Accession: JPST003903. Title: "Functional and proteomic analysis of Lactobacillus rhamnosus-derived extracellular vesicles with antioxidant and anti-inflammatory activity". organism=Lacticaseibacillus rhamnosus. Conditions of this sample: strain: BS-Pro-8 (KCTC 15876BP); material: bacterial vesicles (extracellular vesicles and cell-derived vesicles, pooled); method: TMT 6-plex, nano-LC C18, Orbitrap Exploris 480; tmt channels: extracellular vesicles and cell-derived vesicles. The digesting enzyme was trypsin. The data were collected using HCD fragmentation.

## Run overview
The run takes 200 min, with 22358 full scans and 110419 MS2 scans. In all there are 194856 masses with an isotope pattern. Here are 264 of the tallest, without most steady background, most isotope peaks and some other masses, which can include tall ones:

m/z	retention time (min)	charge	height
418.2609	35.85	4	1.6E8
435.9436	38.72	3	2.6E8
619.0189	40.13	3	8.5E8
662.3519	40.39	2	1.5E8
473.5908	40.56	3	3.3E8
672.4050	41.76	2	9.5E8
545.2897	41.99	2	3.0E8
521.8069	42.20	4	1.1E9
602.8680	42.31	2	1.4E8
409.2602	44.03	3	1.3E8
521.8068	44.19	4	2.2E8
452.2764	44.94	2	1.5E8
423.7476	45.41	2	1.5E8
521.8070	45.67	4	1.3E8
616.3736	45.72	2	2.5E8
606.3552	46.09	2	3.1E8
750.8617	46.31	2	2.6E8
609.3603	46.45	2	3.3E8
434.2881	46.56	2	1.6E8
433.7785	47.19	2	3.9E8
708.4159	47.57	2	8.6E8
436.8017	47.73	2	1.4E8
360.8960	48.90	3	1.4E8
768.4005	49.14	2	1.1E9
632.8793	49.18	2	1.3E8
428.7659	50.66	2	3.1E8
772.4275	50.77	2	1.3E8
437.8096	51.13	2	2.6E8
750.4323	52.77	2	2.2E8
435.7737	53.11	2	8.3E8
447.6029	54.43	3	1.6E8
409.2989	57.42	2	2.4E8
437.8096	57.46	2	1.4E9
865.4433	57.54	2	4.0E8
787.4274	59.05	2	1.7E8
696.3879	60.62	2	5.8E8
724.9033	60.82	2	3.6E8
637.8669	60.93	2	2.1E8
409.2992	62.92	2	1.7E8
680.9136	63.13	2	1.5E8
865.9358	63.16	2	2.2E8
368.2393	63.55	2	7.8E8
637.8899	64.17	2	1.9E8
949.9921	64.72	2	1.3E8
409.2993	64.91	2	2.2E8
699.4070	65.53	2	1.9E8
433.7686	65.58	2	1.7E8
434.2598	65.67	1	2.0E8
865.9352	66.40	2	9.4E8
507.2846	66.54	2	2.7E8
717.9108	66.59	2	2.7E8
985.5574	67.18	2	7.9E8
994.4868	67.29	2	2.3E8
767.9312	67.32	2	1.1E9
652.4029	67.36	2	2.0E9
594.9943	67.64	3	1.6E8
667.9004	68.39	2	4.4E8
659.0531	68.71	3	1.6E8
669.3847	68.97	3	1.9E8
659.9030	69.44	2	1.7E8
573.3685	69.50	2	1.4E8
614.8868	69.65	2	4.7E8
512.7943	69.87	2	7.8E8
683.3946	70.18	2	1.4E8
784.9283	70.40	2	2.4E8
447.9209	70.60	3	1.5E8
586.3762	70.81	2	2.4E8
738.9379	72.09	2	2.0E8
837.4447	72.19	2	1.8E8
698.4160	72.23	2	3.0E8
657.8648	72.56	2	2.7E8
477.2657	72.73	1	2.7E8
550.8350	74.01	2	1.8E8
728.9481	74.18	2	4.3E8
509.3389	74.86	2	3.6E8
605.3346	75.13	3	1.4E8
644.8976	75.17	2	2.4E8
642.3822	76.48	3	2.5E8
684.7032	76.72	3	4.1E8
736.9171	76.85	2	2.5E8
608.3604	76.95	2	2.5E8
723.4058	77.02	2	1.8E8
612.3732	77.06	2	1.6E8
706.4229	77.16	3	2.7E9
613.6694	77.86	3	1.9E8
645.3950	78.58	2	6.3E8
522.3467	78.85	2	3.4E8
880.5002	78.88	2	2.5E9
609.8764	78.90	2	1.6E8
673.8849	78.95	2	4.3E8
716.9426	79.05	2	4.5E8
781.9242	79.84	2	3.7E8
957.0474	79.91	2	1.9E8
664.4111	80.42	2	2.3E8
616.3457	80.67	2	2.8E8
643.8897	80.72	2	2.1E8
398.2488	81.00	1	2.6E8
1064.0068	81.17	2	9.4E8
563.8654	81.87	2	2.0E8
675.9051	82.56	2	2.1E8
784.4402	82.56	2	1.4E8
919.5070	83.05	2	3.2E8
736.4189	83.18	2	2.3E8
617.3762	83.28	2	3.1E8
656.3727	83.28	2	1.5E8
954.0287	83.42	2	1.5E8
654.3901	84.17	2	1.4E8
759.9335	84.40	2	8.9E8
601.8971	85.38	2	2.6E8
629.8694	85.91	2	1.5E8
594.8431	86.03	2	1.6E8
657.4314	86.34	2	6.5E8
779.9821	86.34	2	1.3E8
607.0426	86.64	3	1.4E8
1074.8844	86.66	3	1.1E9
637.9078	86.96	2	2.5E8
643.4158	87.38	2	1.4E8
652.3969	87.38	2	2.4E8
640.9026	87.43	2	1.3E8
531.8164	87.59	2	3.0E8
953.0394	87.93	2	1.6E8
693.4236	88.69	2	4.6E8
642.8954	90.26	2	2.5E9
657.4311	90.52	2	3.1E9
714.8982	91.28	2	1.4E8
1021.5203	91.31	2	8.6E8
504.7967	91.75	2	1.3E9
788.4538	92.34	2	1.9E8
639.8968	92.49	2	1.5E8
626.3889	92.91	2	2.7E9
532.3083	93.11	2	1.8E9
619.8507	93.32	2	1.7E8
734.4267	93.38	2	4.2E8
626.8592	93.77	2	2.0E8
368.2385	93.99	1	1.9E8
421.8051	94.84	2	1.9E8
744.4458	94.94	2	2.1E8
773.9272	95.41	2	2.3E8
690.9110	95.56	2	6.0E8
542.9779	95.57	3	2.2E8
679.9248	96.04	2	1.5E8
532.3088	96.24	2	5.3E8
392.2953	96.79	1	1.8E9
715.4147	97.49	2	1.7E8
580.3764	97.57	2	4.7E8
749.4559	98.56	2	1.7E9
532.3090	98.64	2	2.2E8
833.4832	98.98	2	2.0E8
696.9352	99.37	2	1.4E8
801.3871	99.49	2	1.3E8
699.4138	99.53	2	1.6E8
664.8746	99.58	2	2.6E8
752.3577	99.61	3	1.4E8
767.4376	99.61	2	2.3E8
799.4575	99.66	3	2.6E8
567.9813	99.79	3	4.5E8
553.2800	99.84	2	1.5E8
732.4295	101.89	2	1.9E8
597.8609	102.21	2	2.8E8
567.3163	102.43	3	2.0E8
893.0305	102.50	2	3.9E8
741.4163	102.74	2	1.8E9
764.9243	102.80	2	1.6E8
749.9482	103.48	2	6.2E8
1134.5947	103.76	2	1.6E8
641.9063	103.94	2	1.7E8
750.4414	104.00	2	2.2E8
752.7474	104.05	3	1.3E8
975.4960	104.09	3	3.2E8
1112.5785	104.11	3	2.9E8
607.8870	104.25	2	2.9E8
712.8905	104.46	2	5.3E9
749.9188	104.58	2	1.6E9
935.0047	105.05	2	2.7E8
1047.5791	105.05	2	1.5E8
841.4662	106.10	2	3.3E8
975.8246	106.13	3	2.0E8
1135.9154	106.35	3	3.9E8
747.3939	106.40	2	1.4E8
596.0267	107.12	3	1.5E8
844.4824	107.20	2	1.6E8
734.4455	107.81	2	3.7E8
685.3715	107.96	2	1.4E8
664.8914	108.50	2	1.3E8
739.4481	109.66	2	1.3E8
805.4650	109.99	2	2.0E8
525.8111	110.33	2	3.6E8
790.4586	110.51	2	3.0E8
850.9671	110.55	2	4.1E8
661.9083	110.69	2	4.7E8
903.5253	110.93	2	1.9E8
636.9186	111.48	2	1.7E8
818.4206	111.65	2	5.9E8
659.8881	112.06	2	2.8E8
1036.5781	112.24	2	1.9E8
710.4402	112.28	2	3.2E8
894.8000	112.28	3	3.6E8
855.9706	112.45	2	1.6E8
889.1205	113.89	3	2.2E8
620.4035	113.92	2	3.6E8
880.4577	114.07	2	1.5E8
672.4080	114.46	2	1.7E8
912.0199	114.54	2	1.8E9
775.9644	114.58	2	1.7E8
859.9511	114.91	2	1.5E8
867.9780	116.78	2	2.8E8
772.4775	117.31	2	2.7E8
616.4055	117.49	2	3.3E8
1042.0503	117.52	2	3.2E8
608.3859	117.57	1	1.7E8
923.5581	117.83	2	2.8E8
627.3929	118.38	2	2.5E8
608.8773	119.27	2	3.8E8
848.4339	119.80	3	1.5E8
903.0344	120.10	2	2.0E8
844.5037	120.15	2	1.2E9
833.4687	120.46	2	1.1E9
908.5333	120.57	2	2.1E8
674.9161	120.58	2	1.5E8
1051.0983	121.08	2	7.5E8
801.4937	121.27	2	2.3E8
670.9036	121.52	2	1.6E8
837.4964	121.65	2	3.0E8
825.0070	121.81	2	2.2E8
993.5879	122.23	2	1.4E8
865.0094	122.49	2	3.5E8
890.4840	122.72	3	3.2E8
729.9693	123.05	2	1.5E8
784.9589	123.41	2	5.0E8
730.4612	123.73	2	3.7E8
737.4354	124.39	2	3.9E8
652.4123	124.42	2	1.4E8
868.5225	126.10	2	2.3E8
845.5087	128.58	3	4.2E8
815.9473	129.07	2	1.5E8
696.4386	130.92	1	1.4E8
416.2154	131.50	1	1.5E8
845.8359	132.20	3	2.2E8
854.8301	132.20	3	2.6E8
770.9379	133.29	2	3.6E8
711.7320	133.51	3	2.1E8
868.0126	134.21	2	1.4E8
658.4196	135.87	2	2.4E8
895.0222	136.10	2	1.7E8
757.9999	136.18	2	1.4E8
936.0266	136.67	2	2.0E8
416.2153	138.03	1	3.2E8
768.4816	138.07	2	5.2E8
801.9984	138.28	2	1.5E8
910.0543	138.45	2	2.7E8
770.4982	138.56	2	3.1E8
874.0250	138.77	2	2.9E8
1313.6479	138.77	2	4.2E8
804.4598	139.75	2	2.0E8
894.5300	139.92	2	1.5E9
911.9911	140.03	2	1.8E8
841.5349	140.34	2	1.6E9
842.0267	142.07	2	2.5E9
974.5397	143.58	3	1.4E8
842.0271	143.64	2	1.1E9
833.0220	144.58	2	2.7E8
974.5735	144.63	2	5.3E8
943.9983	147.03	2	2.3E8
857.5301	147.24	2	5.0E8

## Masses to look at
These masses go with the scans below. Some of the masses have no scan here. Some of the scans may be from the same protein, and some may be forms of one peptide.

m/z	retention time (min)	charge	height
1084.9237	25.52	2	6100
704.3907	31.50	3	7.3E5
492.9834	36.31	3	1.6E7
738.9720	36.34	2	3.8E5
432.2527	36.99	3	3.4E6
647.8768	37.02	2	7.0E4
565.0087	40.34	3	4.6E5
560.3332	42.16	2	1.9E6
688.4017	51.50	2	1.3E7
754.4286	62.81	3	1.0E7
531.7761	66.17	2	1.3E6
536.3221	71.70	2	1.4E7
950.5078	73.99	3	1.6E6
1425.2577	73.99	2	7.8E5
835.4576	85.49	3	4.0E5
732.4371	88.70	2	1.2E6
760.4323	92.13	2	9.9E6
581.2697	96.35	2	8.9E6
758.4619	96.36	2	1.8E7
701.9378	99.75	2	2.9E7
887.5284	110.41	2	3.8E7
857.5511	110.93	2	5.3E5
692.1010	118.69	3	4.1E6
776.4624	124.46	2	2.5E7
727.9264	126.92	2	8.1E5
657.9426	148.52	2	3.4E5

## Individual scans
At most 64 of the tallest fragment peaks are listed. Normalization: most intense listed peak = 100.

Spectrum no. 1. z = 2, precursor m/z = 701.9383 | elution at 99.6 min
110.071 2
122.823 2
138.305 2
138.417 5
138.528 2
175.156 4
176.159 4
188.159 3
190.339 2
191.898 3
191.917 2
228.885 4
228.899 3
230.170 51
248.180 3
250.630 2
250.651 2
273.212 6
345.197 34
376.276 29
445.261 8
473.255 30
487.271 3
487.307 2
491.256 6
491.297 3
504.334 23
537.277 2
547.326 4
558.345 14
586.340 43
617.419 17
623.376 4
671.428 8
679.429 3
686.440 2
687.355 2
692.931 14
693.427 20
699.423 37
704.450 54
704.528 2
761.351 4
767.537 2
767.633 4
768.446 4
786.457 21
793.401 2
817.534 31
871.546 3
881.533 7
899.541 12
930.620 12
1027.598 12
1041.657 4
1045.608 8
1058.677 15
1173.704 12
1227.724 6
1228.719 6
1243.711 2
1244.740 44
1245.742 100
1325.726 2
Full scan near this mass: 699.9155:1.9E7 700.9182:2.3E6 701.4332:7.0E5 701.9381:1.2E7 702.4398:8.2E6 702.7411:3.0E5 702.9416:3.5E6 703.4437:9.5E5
Marked peaks:
mz,ion
376.276,y1 +K[TMT6plex]
504.334,y2 +Q
617.419,y3 +L
704.450,y4 +S
817.534,y5 +I
930.620,y6 +L
1058.677,y7 +Q
345.197,b1 +[TMT6plex]-D
473.255,b2 +Q
586.340,b3 +L
699.423,b4 +I
786.457,b5 +S
899.541,b6 +L
1027.598,b7 +Q
487.307,y2-NH3
686.440,y4-H2O
1041.657,y7-NH3
768.446,b5-H2O
881.533,b6-H2O
445.261,a2
558.345,a3
671.428,a4
871.546,a6
692.931,p-H2O++
693.427,p-NH3++
230.170,whole tag
Sequence: [TMT6plex]-DQLISLQK[TMT6plex] [99%]

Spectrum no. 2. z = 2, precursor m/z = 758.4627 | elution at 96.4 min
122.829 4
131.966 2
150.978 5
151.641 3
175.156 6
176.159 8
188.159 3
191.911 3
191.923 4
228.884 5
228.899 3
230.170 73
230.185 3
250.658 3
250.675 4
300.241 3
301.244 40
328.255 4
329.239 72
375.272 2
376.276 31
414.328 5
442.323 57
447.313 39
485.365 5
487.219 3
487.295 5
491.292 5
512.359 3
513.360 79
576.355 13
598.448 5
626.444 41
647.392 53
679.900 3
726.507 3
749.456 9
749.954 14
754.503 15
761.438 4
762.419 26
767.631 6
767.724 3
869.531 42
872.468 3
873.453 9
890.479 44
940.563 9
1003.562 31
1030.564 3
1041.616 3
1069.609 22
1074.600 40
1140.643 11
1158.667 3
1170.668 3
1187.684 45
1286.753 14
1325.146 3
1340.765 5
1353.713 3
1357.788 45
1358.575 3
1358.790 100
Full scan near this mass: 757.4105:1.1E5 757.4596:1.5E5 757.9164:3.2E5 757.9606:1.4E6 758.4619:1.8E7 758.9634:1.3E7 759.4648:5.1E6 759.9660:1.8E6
Marked peaks:
mz,ion
376.276,y1 +K[TMT6plex]
447.313,y2 +A
576.355,y3 +E
647.392,y4 +A
762.419,y5 +D
890.479,y6 +Q
1003.562,y7 +I
1074.600,y8 +A
1187.684,y9 +L
329.239,b1 +[TMT6plex]-V
442.323,b2 +L
513.360,b3 +A
626.444,b4 +I
754.503,b5 +Q
869.531,b6 +D
940.563,b7 +A
1069.609,b8 +E
1140.643,b9 +A
872.468,y6-H2O
873.453,y6-NH3
301.244,a1
414.328,a2
485.365,a3
598.448,a4
726.507,a5
1041.616,a8
749.456,p-H2O++
749.954,p-NH3++
230.170,whole tag
Sequence: [TMT6plex]-VLAIQDAEAK[TMT6plex] [99%]

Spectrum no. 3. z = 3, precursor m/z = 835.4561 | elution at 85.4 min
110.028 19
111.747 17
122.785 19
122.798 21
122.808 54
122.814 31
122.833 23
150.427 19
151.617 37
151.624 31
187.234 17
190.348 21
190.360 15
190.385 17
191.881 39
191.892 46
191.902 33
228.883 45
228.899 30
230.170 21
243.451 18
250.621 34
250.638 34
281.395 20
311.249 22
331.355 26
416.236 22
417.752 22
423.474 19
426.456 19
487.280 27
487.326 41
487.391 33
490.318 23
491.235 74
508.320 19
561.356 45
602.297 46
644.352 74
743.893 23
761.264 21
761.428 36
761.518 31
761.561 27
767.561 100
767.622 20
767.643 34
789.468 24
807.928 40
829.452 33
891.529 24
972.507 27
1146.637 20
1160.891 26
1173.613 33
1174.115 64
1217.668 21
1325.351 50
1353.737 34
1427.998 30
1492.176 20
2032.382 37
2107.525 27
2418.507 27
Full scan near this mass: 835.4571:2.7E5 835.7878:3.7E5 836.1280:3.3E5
Marked peaks:
mz,ion
490.318,y2 +NK[TMT6plex]
561.356,y3 +A
789.468,y5 +ID
1146.637,y8 +QQT
1217.668,y9 +A
416.236,b2 +[TMT6plex]-AD
602.297,b4 +AD
644.352,b9++
743.893,b11++ +AQ
807.928,b12++ +Q
972.507,b15++ +TID
829.452,p-H2O+++
230.170,whole tag
Sequence: [TMT6plex]-ADADK[TMT6plex]AAADAQQTIDANK[TMT6plex] [99%]

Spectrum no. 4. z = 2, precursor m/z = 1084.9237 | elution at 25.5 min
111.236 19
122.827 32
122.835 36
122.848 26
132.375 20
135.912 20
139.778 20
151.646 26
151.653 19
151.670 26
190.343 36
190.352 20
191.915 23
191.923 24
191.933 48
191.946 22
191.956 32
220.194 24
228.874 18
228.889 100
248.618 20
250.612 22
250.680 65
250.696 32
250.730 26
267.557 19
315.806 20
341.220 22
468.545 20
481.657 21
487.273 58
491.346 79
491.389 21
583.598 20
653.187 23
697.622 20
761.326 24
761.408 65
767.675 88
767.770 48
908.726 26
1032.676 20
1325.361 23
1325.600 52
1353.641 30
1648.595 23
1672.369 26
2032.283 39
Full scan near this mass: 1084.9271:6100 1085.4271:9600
Marked peaks: no assignments
Sequence: unidentified

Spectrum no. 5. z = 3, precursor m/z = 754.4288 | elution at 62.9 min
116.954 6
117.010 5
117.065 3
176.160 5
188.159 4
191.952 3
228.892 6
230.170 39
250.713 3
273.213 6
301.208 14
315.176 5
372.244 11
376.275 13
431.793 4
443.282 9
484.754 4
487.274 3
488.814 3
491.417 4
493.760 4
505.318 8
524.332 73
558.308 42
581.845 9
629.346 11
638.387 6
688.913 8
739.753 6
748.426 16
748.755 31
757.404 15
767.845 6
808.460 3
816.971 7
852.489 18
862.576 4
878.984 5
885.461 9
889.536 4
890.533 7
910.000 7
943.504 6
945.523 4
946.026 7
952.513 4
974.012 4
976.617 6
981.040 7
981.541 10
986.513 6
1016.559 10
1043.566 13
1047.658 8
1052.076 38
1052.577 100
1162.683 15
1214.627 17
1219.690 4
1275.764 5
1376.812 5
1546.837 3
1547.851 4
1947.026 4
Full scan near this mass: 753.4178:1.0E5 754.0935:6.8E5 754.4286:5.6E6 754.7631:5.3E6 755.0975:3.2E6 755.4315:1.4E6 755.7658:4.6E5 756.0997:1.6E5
Marked peaks:
mz,ion
376.275,y1 +K[TMT6plex]
505.318,y2 +E
862.576,y3 +K[TMT6plex]
431.793,y3++
976.617,y4 +N
488.814,y4++
1047.658,y5 +A
524.332,y5++
1162.683,y6 +D
581.845,y6++
1275.764,y7 +I
638.387,y7++
1376.812,y8 +T
688.913,y8++
816.971,y10++ +QQ
852.489,y11++ +A
910.000,y12++ +D
945.523,y13++ +A
981.040,y14++ +A
301.208,b1 +[TMT6plex]-A
372.244,b2 +A
443.282,b3 +A
558.308,b4 +D
629.346,b5 +A
757.404,b6 +Q
885.461,b7 +Q
986.513,b8 +T
1214.627,b10 +ID
878.984,b13++ +ANK[TMT6plex]
943.504,b14++ +E
808.460,y10-NH3++
273.213,a1
748.426,p-H2O+++
748.755,p-NH3+++
230.170,whole tag
946.026,y13++ 13C
981.541,y14++ 13C
Sequence: [TMT6plex]-AAADAQQTIDANK[TMT6plex]EK[TMT6plex] [99%]

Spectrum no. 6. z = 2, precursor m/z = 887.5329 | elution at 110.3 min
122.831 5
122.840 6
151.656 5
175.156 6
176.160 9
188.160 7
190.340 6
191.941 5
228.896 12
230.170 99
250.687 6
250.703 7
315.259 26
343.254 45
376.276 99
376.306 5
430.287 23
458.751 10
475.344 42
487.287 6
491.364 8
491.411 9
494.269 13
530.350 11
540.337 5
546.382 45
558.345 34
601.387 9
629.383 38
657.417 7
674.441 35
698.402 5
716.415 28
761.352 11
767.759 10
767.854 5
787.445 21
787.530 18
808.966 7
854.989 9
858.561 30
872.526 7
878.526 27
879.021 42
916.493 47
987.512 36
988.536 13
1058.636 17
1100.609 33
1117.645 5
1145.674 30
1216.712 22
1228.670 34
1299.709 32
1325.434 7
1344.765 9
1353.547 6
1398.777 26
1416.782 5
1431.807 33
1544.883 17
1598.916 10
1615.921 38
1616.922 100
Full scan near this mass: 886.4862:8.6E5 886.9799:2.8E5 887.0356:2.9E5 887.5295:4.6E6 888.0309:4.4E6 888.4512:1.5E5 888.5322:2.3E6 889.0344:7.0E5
Marked peaks:
mz,ion
376.276,y1 +K[TMT6plex]
475.344,y2 +V
546.382,y3 +A
674.441,y4 +Q
787.530,y5 +L
858.561,y6 +A
1058.636,y8 +AE
1145.674,y9 +S
1216.712,y10 +A
1344.765,y11 +Q
1431.807,y12 +S
343.254,b1 +[TMT6plex]-L
430.287,b2 +S
558.345,b3 +Q
629.383,b4 +A
716.415,b5 +S
787.445,b6 +A
916.493,b7 +E
1100.609,b9 +AL
1228.670,b10 +Q
1299.709,b11 +A
1398.777,b12 +V
657.417,y4-NH3
540.337,b3-H2O
698.402,b5-H2O
315.259,a1
530.350,a3
601.387,a4
878.526,p-H2O++
879.021,p-NH3++
230.170,whole tag
Sequence: [TMT6plex]-LSQASAEALQAVK[TMT6plex] [99%]

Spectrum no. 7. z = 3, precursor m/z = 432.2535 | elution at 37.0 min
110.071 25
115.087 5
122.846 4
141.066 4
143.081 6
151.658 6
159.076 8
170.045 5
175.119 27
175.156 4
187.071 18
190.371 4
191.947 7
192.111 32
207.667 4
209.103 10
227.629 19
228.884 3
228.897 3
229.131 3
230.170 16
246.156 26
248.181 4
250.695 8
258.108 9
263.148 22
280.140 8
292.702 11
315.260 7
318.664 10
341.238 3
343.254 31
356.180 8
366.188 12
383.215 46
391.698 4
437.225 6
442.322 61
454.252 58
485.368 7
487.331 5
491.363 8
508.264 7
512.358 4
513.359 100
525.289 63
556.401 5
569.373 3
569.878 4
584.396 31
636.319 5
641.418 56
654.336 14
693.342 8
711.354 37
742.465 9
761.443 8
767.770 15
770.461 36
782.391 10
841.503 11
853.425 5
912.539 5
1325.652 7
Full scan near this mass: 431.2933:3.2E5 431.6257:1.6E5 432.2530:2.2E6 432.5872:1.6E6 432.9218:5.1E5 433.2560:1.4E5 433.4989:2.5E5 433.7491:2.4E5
Marked peaks:
mz,ion
175.119,y1 +R
246.156,y2 +A
383.215,y3 +H
192.111,y3++
454.252,y4 +A
227.629,y4++
525.289,y5 +A
263.148,y5++
654.336,y6 +E
711.354,y7 +G
356.180,y7++
782.391,y8 +A
391.698,y8++
853.425,y9 +A
343.254,b1 +[TMT6plex]-L
442.322,b2 +V
513.359,b3 +A
584.396,b4 +A
641.418,b5 +G
770.461,b6 +E
841.503,b7 +A
912.539,b8 +A
229.131,y2-NH3
366.188,y3-NH3
437.225,y4-NH3
508.264,y5-NH3
636.319,y6-H2O
318.664,y6-H2O++
693.342,y7-H2O
315.260,a1
485.368,a3
556.401,a4
742.465,a6
115.087,AA-CO internal
143.081,AA internal
159.076,GE-CO internal
187.071,GE internal
209.103,AH internal
258.108,AGE internal
280.140,AAH internal
110.071,imm H
230.170,whole tag
Sequence: [TMT6plex]-LVAAGEAAHAR [99%]

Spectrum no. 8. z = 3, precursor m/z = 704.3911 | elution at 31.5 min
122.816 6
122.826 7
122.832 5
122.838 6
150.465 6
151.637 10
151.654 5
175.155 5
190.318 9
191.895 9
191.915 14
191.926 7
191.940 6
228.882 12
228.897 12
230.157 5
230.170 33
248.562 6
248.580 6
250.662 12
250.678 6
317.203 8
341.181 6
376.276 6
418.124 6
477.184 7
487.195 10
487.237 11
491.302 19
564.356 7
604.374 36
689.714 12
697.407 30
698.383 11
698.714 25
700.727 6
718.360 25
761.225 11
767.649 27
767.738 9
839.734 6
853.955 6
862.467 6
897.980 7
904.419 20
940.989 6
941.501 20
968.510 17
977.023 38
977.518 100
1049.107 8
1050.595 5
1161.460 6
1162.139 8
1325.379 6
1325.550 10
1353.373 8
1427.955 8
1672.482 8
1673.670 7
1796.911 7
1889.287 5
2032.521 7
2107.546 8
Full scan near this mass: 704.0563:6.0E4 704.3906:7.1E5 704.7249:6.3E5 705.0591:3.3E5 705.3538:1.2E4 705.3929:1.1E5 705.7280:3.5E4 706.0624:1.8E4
Marked peaks:
mz,ion
376.276,y1 +K[TMT6plex]
564.356,y3 +TS
604.374,y7++
697.407,y9++ +AD
862.467,y12++ +NTD
897.980,y13++ +A
317.203,b1 +[TMT6plex]-S
718.360,b5
904.419,b7 +AD
853.955,y12-NH3++
698.383,p-H2O+++
698.714,p-NH3+++
230.170,whole tag
Sequence: [TMT6plex]-SANTDADK[TMT6plex]NTATSK[TMT6plex] [90%]

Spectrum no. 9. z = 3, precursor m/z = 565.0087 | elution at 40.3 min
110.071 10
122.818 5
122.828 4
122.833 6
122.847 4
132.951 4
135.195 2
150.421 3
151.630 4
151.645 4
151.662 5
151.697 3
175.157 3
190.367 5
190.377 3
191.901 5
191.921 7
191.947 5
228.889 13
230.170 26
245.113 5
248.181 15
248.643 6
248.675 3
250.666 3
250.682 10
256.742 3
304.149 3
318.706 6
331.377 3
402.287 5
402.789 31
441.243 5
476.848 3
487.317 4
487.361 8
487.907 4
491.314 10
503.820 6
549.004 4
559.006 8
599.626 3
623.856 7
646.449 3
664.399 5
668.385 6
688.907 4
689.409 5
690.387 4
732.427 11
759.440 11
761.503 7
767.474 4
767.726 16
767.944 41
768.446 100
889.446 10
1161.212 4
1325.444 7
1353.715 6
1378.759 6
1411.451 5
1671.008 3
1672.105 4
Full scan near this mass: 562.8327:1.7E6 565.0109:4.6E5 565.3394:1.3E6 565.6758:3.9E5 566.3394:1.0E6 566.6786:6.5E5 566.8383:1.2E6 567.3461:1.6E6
Marked peaks:
mz,ion
402.789,y3++ +K[TMT6plex]AK[TMT6plex]
503.820,y5++ +SD
688.907,y8++ +QLE
889.446,b6
623.856,b7++ +K[TMT6plex]
559.006,p-H2O+++
230.170,whole tag
689.409,y8++ 13C
Sequence: [TMT6plex]-SQLESDK[TMT6plex]AK[TMT6plex] [35%]; or something else [65%]

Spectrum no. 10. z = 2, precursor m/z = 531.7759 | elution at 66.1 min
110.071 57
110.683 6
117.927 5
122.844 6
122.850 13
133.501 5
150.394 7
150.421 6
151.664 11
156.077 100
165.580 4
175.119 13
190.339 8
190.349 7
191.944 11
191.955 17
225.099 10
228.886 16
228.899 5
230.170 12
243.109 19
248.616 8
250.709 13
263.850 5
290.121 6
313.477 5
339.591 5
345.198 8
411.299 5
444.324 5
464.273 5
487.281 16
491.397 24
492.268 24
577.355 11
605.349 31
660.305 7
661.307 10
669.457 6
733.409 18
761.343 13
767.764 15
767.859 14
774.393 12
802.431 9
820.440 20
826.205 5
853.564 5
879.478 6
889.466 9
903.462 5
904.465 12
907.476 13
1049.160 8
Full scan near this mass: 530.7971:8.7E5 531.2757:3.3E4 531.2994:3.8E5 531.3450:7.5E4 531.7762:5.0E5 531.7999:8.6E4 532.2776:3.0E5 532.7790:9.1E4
Marked peaks:
mz,ion
156.077,y1 +H
243.109,y2 +S
345.198,b1 +[TMT6plex]-D
492.268,b2 +F
605.349,b3 +L
733.409,b4 +Q
820.440,b5 +S
907.476,b6 +S
225.099,y2-H2O
802.431,b5-H2O
889.466,b6-H2O
464.273,a2
577.355,a3
879.478,a6
110.071,imm H
230.170,whole tag
Sequence: [TMT6plex]-DFLQSSH [80%]; or something else [20%]

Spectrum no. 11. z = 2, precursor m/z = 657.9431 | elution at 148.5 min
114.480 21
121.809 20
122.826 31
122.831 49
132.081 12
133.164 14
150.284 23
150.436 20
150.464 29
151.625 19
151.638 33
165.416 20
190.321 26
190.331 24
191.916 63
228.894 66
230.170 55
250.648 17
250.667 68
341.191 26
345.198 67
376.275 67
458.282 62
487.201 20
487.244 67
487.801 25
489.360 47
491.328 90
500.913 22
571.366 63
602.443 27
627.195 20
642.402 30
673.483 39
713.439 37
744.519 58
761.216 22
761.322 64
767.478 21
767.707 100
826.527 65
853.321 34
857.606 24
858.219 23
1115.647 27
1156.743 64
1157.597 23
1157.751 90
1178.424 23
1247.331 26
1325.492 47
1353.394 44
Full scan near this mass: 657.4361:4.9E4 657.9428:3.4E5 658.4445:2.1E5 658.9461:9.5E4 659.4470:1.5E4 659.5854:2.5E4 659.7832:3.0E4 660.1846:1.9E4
Marked peaks:
mz,ion
376.275,y1 +K[TMT6plex]
489.360,y2 +L
602.443,y3 +I
673.483,y4 +A
744.519,y5 +A
857.606,y6 +L
345.198,b1 +[TMT6plex]-D
458.282,b2 +I
571.366,b3 +L
642.402,b4 +A
713.439,b5 +A
826.527,b6 +I
230.170,whole tag
Sequence: [TMT6plex]-DILAAILK[TMT6plex] [99%]

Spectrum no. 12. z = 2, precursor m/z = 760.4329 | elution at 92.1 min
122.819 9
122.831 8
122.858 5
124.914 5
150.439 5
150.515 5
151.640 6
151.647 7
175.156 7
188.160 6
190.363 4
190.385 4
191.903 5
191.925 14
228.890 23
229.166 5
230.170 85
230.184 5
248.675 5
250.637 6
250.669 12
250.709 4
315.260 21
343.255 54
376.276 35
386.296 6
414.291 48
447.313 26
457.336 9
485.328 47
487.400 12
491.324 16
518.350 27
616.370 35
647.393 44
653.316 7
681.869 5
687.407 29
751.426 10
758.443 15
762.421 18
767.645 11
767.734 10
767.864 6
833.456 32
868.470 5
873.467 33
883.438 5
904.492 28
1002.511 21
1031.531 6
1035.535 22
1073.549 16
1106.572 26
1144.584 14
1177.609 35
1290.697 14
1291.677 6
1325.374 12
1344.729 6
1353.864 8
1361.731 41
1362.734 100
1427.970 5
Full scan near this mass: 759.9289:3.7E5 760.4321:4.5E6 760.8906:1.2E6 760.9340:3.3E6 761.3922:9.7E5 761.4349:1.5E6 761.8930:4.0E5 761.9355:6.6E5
Marked peaks:
mz,ion
376.276,y1 +K[TMT6plex]
447.313,y2 +A
518.350,y3 +A
647.393,y4 +E
762.421,y5 +D
833.456,y6 +A
904.492,y7 +A
1035.535,y8 +M
1106.572,y9 +A
1177.609,y10 +A
343.255,b1 +[TMT6plex]-L
414.291,b2 +A
485.328,b3 +A
616.370,b4 +M
687.407,b5 +A
758.443,b6 +A
873.467,b7 +D
1002.511,b8 +E
1073.549,b9 +A
1144.584,b10 +A
315.260,a1
386.296,a2
457.336,a3
751.426,p-H2O++
230.170,whole tag
Sequence: [TMT6plex]-LAAMAADEAAK[TMT6plex] [99%]

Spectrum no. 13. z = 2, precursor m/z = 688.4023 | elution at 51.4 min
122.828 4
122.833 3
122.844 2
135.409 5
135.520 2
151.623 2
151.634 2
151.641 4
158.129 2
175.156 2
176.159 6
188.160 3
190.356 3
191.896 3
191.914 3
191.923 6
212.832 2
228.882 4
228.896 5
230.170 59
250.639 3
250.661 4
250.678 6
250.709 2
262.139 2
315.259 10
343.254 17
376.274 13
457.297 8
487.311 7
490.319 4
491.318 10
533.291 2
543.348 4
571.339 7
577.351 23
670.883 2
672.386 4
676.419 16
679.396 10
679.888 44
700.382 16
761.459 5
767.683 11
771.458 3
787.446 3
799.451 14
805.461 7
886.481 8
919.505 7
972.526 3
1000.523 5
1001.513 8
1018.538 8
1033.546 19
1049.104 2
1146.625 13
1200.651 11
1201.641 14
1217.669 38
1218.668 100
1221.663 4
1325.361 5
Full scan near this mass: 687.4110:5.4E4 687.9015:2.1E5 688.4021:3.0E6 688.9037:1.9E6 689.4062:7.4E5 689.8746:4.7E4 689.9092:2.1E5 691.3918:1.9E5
Marked peaks:
mz,ion
376.274,y1 +K[TMT6plex]
490.319,y2 +N
577.351,y3 +S
676.419,y4 +V
805.461,y5 +E
919.505,y6 +N
1033.546,y7 +N
343.254,b1 +[TMT6plex]-L
457.297,b2 +N
571.339,b3 +N
700.382,b4 +E
799.451,b5 +V
886.481,b6 +S
1000.523,b7 +N
787.446,y5-H2O
315.259,a1
543.348,a3
672.386,a4
771.458,a5
972.526,a7
679.396,p-H2O++
679.888,p-NH3++
230.170,whole tag
Sequence: [TMT6plex]-LNNEVSNK[TMT6plex] [99%]

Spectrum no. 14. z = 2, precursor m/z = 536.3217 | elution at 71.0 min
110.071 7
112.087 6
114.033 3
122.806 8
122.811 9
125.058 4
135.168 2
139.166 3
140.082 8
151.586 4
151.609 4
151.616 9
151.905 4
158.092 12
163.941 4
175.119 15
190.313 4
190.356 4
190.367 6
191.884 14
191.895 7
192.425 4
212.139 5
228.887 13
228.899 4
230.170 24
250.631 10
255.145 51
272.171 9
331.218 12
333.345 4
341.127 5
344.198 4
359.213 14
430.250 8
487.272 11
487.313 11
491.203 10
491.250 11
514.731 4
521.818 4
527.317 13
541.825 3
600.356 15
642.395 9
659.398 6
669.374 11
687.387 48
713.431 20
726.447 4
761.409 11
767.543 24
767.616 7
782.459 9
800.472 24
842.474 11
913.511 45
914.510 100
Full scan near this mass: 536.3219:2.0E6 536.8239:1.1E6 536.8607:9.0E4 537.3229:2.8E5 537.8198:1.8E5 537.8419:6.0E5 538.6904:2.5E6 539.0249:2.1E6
Marked peaks:
mz,ion
175.119,y1 +R
272.171,y2 +P
642.395,y6
713.431,y7 +A
359.213,b1 +[TMT6plex]-E
430.250,b2 +A
487.272,b3 +G
600.356,b4 +I
687.387,b5 +S
800.472,b6 +L
158.092,y1-NH3
255.145,y2-NH3
669.374,b5-H2O
782.459,b6-H2O
331.218,a1
527.317,p-H2O++
112.087,imm R-NH3
230.170,whole tag
Sequence: [TMT6plex]-EAGISLPR [99%]

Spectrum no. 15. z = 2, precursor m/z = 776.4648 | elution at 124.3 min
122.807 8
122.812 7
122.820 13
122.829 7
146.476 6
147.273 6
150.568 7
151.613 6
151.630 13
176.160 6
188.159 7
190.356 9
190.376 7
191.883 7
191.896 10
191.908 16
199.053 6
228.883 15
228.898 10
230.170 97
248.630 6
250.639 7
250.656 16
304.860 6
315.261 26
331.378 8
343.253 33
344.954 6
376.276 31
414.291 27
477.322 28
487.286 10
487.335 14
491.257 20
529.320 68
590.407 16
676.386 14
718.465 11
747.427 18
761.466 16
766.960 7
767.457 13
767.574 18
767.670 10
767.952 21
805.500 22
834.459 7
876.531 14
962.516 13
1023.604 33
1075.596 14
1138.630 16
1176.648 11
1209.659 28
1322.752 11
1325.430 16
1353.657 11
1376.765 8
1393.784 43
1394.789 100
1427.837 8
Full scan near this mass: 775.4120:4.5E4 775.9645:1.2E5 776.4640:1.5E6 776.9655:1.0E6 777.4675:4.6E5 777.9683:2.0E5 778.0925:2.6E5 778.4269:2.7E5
Marked peaks:
mz,ion
376.276,y1 +K[TMT6plex]
477.322,y2 +T
590.407,y3 +L
718.465,y4 +Q
805.500,y5 +S
876.531,y6 +A
1023.604,y7 +F
1138.630,y8 +D
1209.659,y9 +A
343.253,b1 +[TMT6plex]-I
414.291,b2 +A
529.320,b3 +D
676.386,b4 +F
747.427,b5 +A
834.459,b6 +S
962.516,b7 +Q
1075.596,b8 +L
1176.648,b9 +T
315.261,a1
767.457,p-H2O++
767.952,p-NH3++
230.170,whole tag
Sequence: [TMT6plex]-IADFASQLTK[TMT6plex] [99%]

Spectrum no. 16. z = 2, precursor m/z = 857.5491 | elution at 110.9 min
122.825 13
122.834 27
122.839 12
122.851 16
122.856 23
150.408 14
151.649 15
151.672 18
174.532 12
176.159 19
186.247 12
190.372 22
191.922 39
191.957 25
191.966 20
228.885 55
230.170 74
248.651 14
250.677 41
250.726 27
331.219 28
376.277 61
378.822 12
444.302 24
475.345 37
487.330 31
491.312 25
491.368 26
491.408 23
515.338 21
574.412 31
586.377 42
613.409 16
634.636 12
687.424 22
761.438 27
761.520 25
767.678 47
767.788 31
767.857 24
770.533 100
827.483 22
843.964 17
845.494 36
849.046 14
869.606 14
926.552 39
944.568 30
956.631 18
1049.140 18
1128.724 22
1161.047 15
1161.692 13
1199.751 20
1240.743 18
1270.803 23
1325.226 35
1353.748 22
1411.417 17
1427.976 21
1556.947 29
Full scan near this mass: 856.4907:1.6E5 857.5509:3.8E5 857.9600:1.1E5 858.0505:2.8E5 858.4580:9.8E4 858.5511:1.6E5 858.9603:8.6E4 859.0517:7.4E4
Marked peaks:
mz,ion
376.277,y1 +K[TMT6plex]
475.345,y2 +V
574.412,y3 +V
770.533,y5 +PV
869.606,y6 +V
956.631,y7 +S
1128.724,y9 +TA
1199.751,y10 +A
1270.803,y11 +A
331.219,b1 +[TMT6plex]-T
444.302,b2 +I
515.338,b3 +A
586.377,b4 +A
687.424,b5 +T
845.494,b7 +AS
944.568,b8 +V
827.483,b7-H2O
926.552,b8-H2O
849.046,p-NH3++
230.170,whole tag
Sequence: [TMT6plex]-TIAATASVPVVVK[TMT6plex] [99%]

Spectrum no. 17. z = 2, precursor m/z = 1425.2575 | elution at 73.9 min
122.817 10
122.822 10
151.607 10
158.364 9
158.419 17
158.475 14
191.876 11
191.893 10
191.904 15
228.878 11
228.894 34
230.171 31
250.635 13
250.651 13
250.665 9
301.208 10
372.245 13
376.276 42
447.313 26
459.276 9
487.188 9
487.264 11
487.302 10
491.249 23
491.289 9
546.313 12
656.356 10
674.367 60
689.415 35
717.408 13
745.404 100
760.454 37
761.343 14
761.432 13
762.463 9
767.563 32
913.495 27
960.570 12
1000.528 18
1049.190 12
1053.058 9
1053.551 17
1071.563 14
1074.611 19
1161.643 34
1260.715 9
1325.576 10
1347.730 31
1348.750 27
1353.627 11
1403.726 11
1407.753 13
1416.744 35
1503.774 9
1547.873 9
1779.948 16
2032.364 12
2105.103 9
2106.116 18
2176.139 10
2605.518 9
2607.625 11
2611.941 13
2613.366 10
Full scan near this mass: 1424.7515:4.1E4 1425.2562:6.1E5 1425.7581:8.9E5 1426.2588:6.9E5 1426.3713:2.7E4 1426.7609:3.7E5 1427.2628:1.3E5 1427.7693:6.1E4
Marked peaks:
mz,ion
376.276,y1 +K[TMT6plex]
447.313,y2 +A
689.415,y5 +GNA
760.454,y6 +A
960.570,y8 +SI
1074.611,y10 +GG
1161.643,y11 +S
1260.715,y12 +V
1547.873,y15 +TVS
2105.103,y22
1053.058,y22++
2176.139,y23 +A
301.208,b1 +[TMT6plex]-A
372.245,b2 +A
459.276,b3 +S
546.313,b4 +S
674.367,b5 +Q
745.404,b6 +A
913.495,b8 +PA
1000.528,b9 +S
1071.563,b10 +A
656.356,b5-H2O
1053.551,b10-H2O
717.408,a6
1416.744,p-NH3++
230.171,whole tag
2106.116,y22 13C
Sequence: [TMT6plex]-AASSQAPASAGSSTVSVSGGSIAGNAAK[TMT6plex] [99%]

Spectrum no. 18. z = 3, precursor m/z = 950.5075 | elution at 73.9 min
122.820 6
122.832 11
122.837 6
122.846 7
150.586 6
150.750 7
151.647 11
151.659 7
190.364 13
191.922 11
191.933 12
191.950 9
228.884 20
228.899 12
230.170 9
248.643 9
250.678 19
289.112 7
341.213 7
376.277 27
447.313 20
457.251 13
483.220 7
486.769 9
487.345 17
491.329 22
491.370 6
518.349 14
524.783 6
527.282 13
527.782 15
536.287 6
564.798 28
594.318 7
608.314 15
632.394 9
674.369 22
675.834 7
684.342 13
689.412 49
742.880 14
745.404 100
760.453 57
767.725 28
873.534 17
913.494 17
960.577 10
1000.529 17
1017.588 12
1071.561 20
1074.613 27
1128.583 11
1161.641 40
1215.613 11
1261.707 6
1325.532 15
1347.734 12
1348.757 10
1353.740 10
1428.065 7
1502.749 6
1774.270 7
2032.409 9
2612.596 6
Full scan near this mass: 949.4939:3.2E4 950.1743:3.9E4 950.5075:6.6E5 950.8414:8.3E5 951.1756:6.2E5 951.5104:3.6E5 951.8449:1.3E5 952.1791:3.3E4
Same neutral mass as scan 17, in a different charge state and at about the same time. Shared peaks include that scan's b10, y1, y2, y5, y6, y8, y10 and y11.
Marked peaks:
mz,ion
376.277,y1 +K[TMT6plex]
447.313,y2 +A
518.349,y3 +A
632.394,y4 +N
689.412,y5 +G
760.453,y6 +A
873.534,y7 +I
960.577,y8 +S
1017.588,y9 +G
1074.613,y10 +G
1161.641,y11 +S
1347.734,y13 +SV
674.369,b5
745.404,b6 +A
913.494,b8 +PA
1000.529,b9 +S
1071.561,b10 +A
1128.583,b11 +G
1215.613,b12 +S
1502.749,b15 +STV
289.112,SGGS internal
230.170,whole tag
Sequence: [TMT6plex]-AASSQAPASAGSSTVSVSGGSIAGNAAK[TMT6plex] [99%]

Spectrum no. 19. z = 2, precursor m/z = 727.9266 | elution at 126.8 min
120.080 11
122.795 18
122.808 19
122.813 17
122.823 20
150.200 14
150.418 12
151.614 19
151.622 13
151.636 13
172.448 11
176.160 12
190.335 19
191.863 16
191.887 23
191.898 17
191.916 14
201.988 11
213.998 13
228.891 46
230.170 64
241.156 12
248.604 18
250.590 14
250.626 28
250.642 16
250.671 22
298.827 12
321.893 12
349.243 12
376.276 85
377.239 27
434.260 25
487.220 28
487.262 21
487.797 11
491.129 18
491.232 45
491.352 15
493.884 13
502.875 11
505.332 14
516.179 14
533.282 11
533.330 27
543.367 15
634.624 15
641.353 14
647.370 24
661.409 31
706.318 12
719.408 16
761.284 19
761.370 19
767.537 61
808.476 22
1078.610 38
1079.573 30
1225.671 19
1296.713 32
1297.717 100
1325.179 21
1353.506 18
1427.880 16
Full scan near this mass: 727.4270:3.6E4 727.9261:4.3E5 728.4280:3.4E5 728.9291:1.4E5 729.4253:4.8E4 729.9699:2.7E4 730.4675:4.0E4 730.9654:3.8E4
Marked peaks:
mz,ion
376.276,y1 +K[TMT6plex]
661.409,y4 +GLD
808.476,y5 +F
1078.610,y8 +GVN
377.239,b1 +[TMT6plex]-F
434.260,b2 +G
533.330,b3 +V
647.370,b4 +N
1079.573,b8
349.243,a1
505.332,a3
719.408,p-NH3++
120.080,imm F
230.170,whole tag
Sequence: [TMT6plex]-FGVNFGLDK[TMT6plex] [99%]

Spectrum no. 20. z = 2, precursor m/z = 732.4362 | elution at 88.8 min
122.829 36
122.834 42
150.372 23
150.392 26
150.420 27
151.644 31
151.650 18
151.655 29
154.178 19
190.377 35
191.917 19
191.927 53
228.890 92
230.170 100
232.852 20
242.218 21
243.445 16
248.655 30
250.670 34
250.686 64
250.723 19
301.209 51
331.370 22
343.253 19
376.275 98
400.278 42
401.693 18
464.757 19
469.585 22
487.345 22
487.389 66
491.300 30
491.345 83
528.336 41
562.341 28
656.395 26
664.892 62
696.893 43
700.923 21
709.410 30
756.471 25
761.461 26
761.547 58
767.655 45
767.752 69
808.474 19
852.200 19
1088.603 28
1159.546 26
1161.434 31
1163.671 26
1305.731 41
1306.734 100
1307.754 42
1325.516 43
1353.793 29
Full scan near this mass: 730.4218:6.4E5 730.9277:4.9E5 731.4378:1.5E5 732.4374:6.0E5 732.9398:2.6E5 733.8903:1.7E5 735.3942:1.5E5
Marked peaks:
mz,ion
376.275,y1 +K[TMT6plex]
491.300,y2 +D
562.341,y3 +A
709.410,y4 +F
808.474,y5 +V
1163.671,y8 +VQQ
301.209,b1 +[TMT6plex]-A
400.278,b2 +V
528.336,b3 +Q
656.395,b4 +Q
1088.603,b8
230.170,whole tag
Sequence: [TMT6plex]-AVQQVFADK[TMT6plex] [99%]

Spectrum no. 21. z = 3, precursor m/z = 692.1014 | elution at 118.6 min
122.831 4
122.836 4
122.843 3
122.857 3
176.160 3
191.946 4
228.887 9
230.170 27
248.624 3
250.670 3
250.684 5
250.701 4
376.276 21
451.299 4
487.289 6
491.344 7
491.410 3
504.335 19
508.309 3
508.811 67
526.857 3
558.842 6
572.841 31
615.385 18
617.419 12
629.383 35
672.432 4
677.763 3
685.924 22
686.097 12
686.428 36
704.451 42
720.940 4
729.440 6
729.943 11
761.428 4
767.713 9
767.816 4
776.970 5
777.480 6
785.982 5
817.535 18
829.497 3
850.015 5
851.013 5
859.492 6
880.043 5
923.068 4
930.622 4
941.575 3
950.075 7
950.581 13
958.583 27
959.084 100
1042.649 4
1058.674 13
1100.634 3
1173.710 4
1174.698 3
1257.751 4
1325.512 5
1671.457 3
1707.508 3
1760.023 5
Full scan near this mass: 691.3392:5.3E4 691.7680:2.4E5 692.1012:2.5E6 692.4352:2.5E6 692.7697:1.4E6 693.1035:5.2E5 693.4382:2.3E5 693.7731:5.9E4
Relative to scan 1, the neutral mass is about 671.42 Da heavier. The peaks in common include scan 1's y1, y2, y3, y4, y5, y6 and y7. Moved by the same mass: that scan's b3 to 1257.751 (b7 here).
Marked peaks:
mz,ion
376.276,y1 +K[TMT6plex]
504.335,y2 +Q
617.419,y3 +L
704.451,y4 +S
817.535,y5 +I
930.622,y6 +L
1058.674,y7 +Q
1173.710,y8 +D
451.299,b4++
508.811,b5++ +D
572.841,b6++ +Q
1257.751,b7 +L
629.383,b7++
685.924,b8++ +I
729.440,b9++ +S
785.982,b10++ +L
850.015,b11++ +Q
776.970,b10-H2O++
686.097,p-H2O+++
686.428,p-NH3+++
230.170,whole tag
729.943,b9++ 13C
Sequence: [TMT6plex]-SNLK[TMT6plex]DQLISLQK[TMT6plex] [99%]

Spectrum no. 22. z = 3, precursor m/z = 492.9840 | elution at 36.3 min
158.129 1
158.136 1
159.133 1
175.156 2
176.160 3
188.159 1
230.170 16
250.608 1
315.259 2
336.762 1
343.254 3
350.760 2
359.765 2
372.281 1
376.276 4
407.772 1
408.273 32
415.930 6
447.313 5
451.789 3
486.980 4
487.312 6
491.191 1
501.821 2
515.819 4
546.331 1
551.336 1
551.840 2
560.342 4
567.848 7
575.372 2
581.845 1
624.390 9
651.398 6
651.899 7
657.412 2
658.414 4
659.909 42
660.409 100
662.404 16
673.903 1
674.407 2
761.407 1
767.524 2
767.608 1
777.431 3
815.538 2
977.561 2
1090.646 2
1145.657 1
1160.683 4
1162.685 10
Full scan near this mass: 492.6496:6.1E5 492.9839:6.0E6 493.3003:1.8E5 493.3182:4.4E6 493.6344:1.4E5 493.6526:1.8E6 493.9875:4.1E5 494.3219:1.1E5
Marked peaks:
mz,ion
376.276,y1 +K[TMT6plex]
447.313,y2 +A
575.372,y3 +Q
662.404,y4 +S
777.431,y5 +D
567.848,y6++ +K[TMT6plex]
343.254,b1 +[TMT6plex]-I
350.760,b2++ +K[TMT6plex]
815.538,b3 +D
408.273,b3++
451.789,b4++ +S
515.819,b5++ +Q
551.336,b6++ +A
315.259,a1
486.980,p-H2O+++
487.312,p-NH3+++
230.170,whole tag
Sequence: [TMT6plex]-IK[TMT6plex]DSQAK[TMT6plex] [99%]

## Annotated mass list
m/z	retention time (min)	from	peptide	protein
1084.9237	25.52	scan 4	unknown	-
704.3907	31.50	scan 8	[TMT6plex]-SANTDADK[TMT6plex]NTATSK[TMT6plex]	DUF2325 domain-containing protein (A0A5P5Z9I4)
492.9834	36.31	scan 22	[TMT6plex]-IK[TMT6plex]DSQAK[TMT6plex]	C40 family peptidase (A0A7X2J656)
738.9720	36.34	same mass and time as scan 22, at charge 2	[TMT6plex]-IK[TMT6plex]DSQAK[TMT6plex]	C40 family peptidase (A0A7X2J656)
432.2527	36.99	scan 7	[TMT6plex]-LVAAGEAAHAR	Phosphoesterase (A0AAX0K4S5)
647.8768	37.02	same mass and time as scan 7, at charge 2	[TMT6plex]-LVAAGEAAHAR	Phosphoesterase (A0AAX0K4S5)
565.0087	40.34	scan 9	[TMT6plex]-SQLESDK[TMT6plex]AK[TMT6plex] (only a guess)	C40 family peptidase (A0A7X2J656), if the peptide is right
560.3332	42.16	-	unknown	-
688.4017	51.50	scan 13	[TMT6plex]-LNNEVSNK[TMT6plex]	C40 family peptidase (A0A7X2J656)
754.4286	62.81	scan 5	[TMT6plex]-AAADAQQTIDANK[TMT6plex]EK[TMT6plex]	C40 family peptidase (A0A7X2J656)
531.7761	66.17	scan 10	[TMT6plex]-DFLQSSH (uncertain)	Phosphoesterase (A0AAX0K4S5), if the peptide is right
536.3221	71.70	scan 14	[TMT6plex]-EAGISLPR	C40 family peptidase (A0A7X2J656)
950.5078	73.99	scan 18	[TMT6plex]-AASSQAPASAGSSTVSVSGGSIAGNAAK[TMT6plex]	C40 family peptidase (A0A7X2J656)
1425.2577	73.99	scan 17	[TMT6plex]-AASSQAPASAGSSTVSVSGGSIAGNAAK[TMT6plex]	C40 family peptidase (A0A7X2J656)
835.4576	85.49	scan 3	[TMT6plex]-ADADK[TMT6plex]AAADAQQTIDANK[TMT6plex]	C40 family peptidase (A0A7X2J656)
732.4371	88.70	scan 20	[TMT6plex]-AVQQVFADK[TMT6plex]	DUF2325 domain-containing protein (A0A5P5Z9I4)
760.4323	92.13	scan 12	[TMT6plex]-LAAMAADEAAK[TMT6plex]	C40 family peptidase (A0A7X2J656)
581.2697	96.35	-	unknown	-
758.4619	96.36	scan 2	[TMT6plex]-VLAIQDAEAK[TMT6plex]	C40 family peptidase (A0A7X2J656)
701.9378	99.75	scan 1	[TMT6plex]-DQLISLQK[TMT6plex]	C40 family peptidase (A0A7X2J656)
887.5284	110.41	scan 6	[TMT6plex]-LSQASAEALQAVK[TMT6plex]	C40 family peptidase (A0A7X2J656)
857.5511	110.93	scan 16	[TMT6plex]-TIAATASVPVVVK[TMT6plex]	fni
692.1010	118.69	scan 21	[TMT6plex]-SNLK[TMT6plex]DQLISLQK[TMT6plex]	C40 family peptidase (A0A7X2J656)
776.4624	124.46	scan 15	[TMT6plex]-IADFASQLTK[TMT6plex]	C40 family peptidase (A0A7X2J656)
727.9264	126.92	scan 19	[TMT6plex]-FGVNFGLDK[TMT6plex]	Phosphoesterase (A0AAX0K4S5)
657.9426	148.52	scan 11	[TMT6plex]-DILAAILK[TMT6plex]	Phosphoesterase (A0AAX0K4S5)

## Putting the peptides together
- Scans 1, 2, 3, 5, 6, 12, 13, 14, 15, 17, 18, 21 and 22: 12 peptides of C40 family peptidase (H0N82_09955, A0A7X2J656). These scans cover residues 59-93, 103-114, 148-160, 199-229, 268-295 and 323-330 of its 399 residues. Scan 9 may belong here too.
- Scans 7, 11 and 19: 3 peptides of Phosphoesterase (BWR10_03670, A0AAX0K4S5). These scans cover residues 14-21 and 81-100 of its 174 residues. Scan 10 may belong here too.
- Scans 8 and 20: 2 peptides of DUF2325 domain-containing protein (BWR10_01685, A0A5P5Z9I4). These scans cover residues 276-289 and 308-316 of its 423 residues.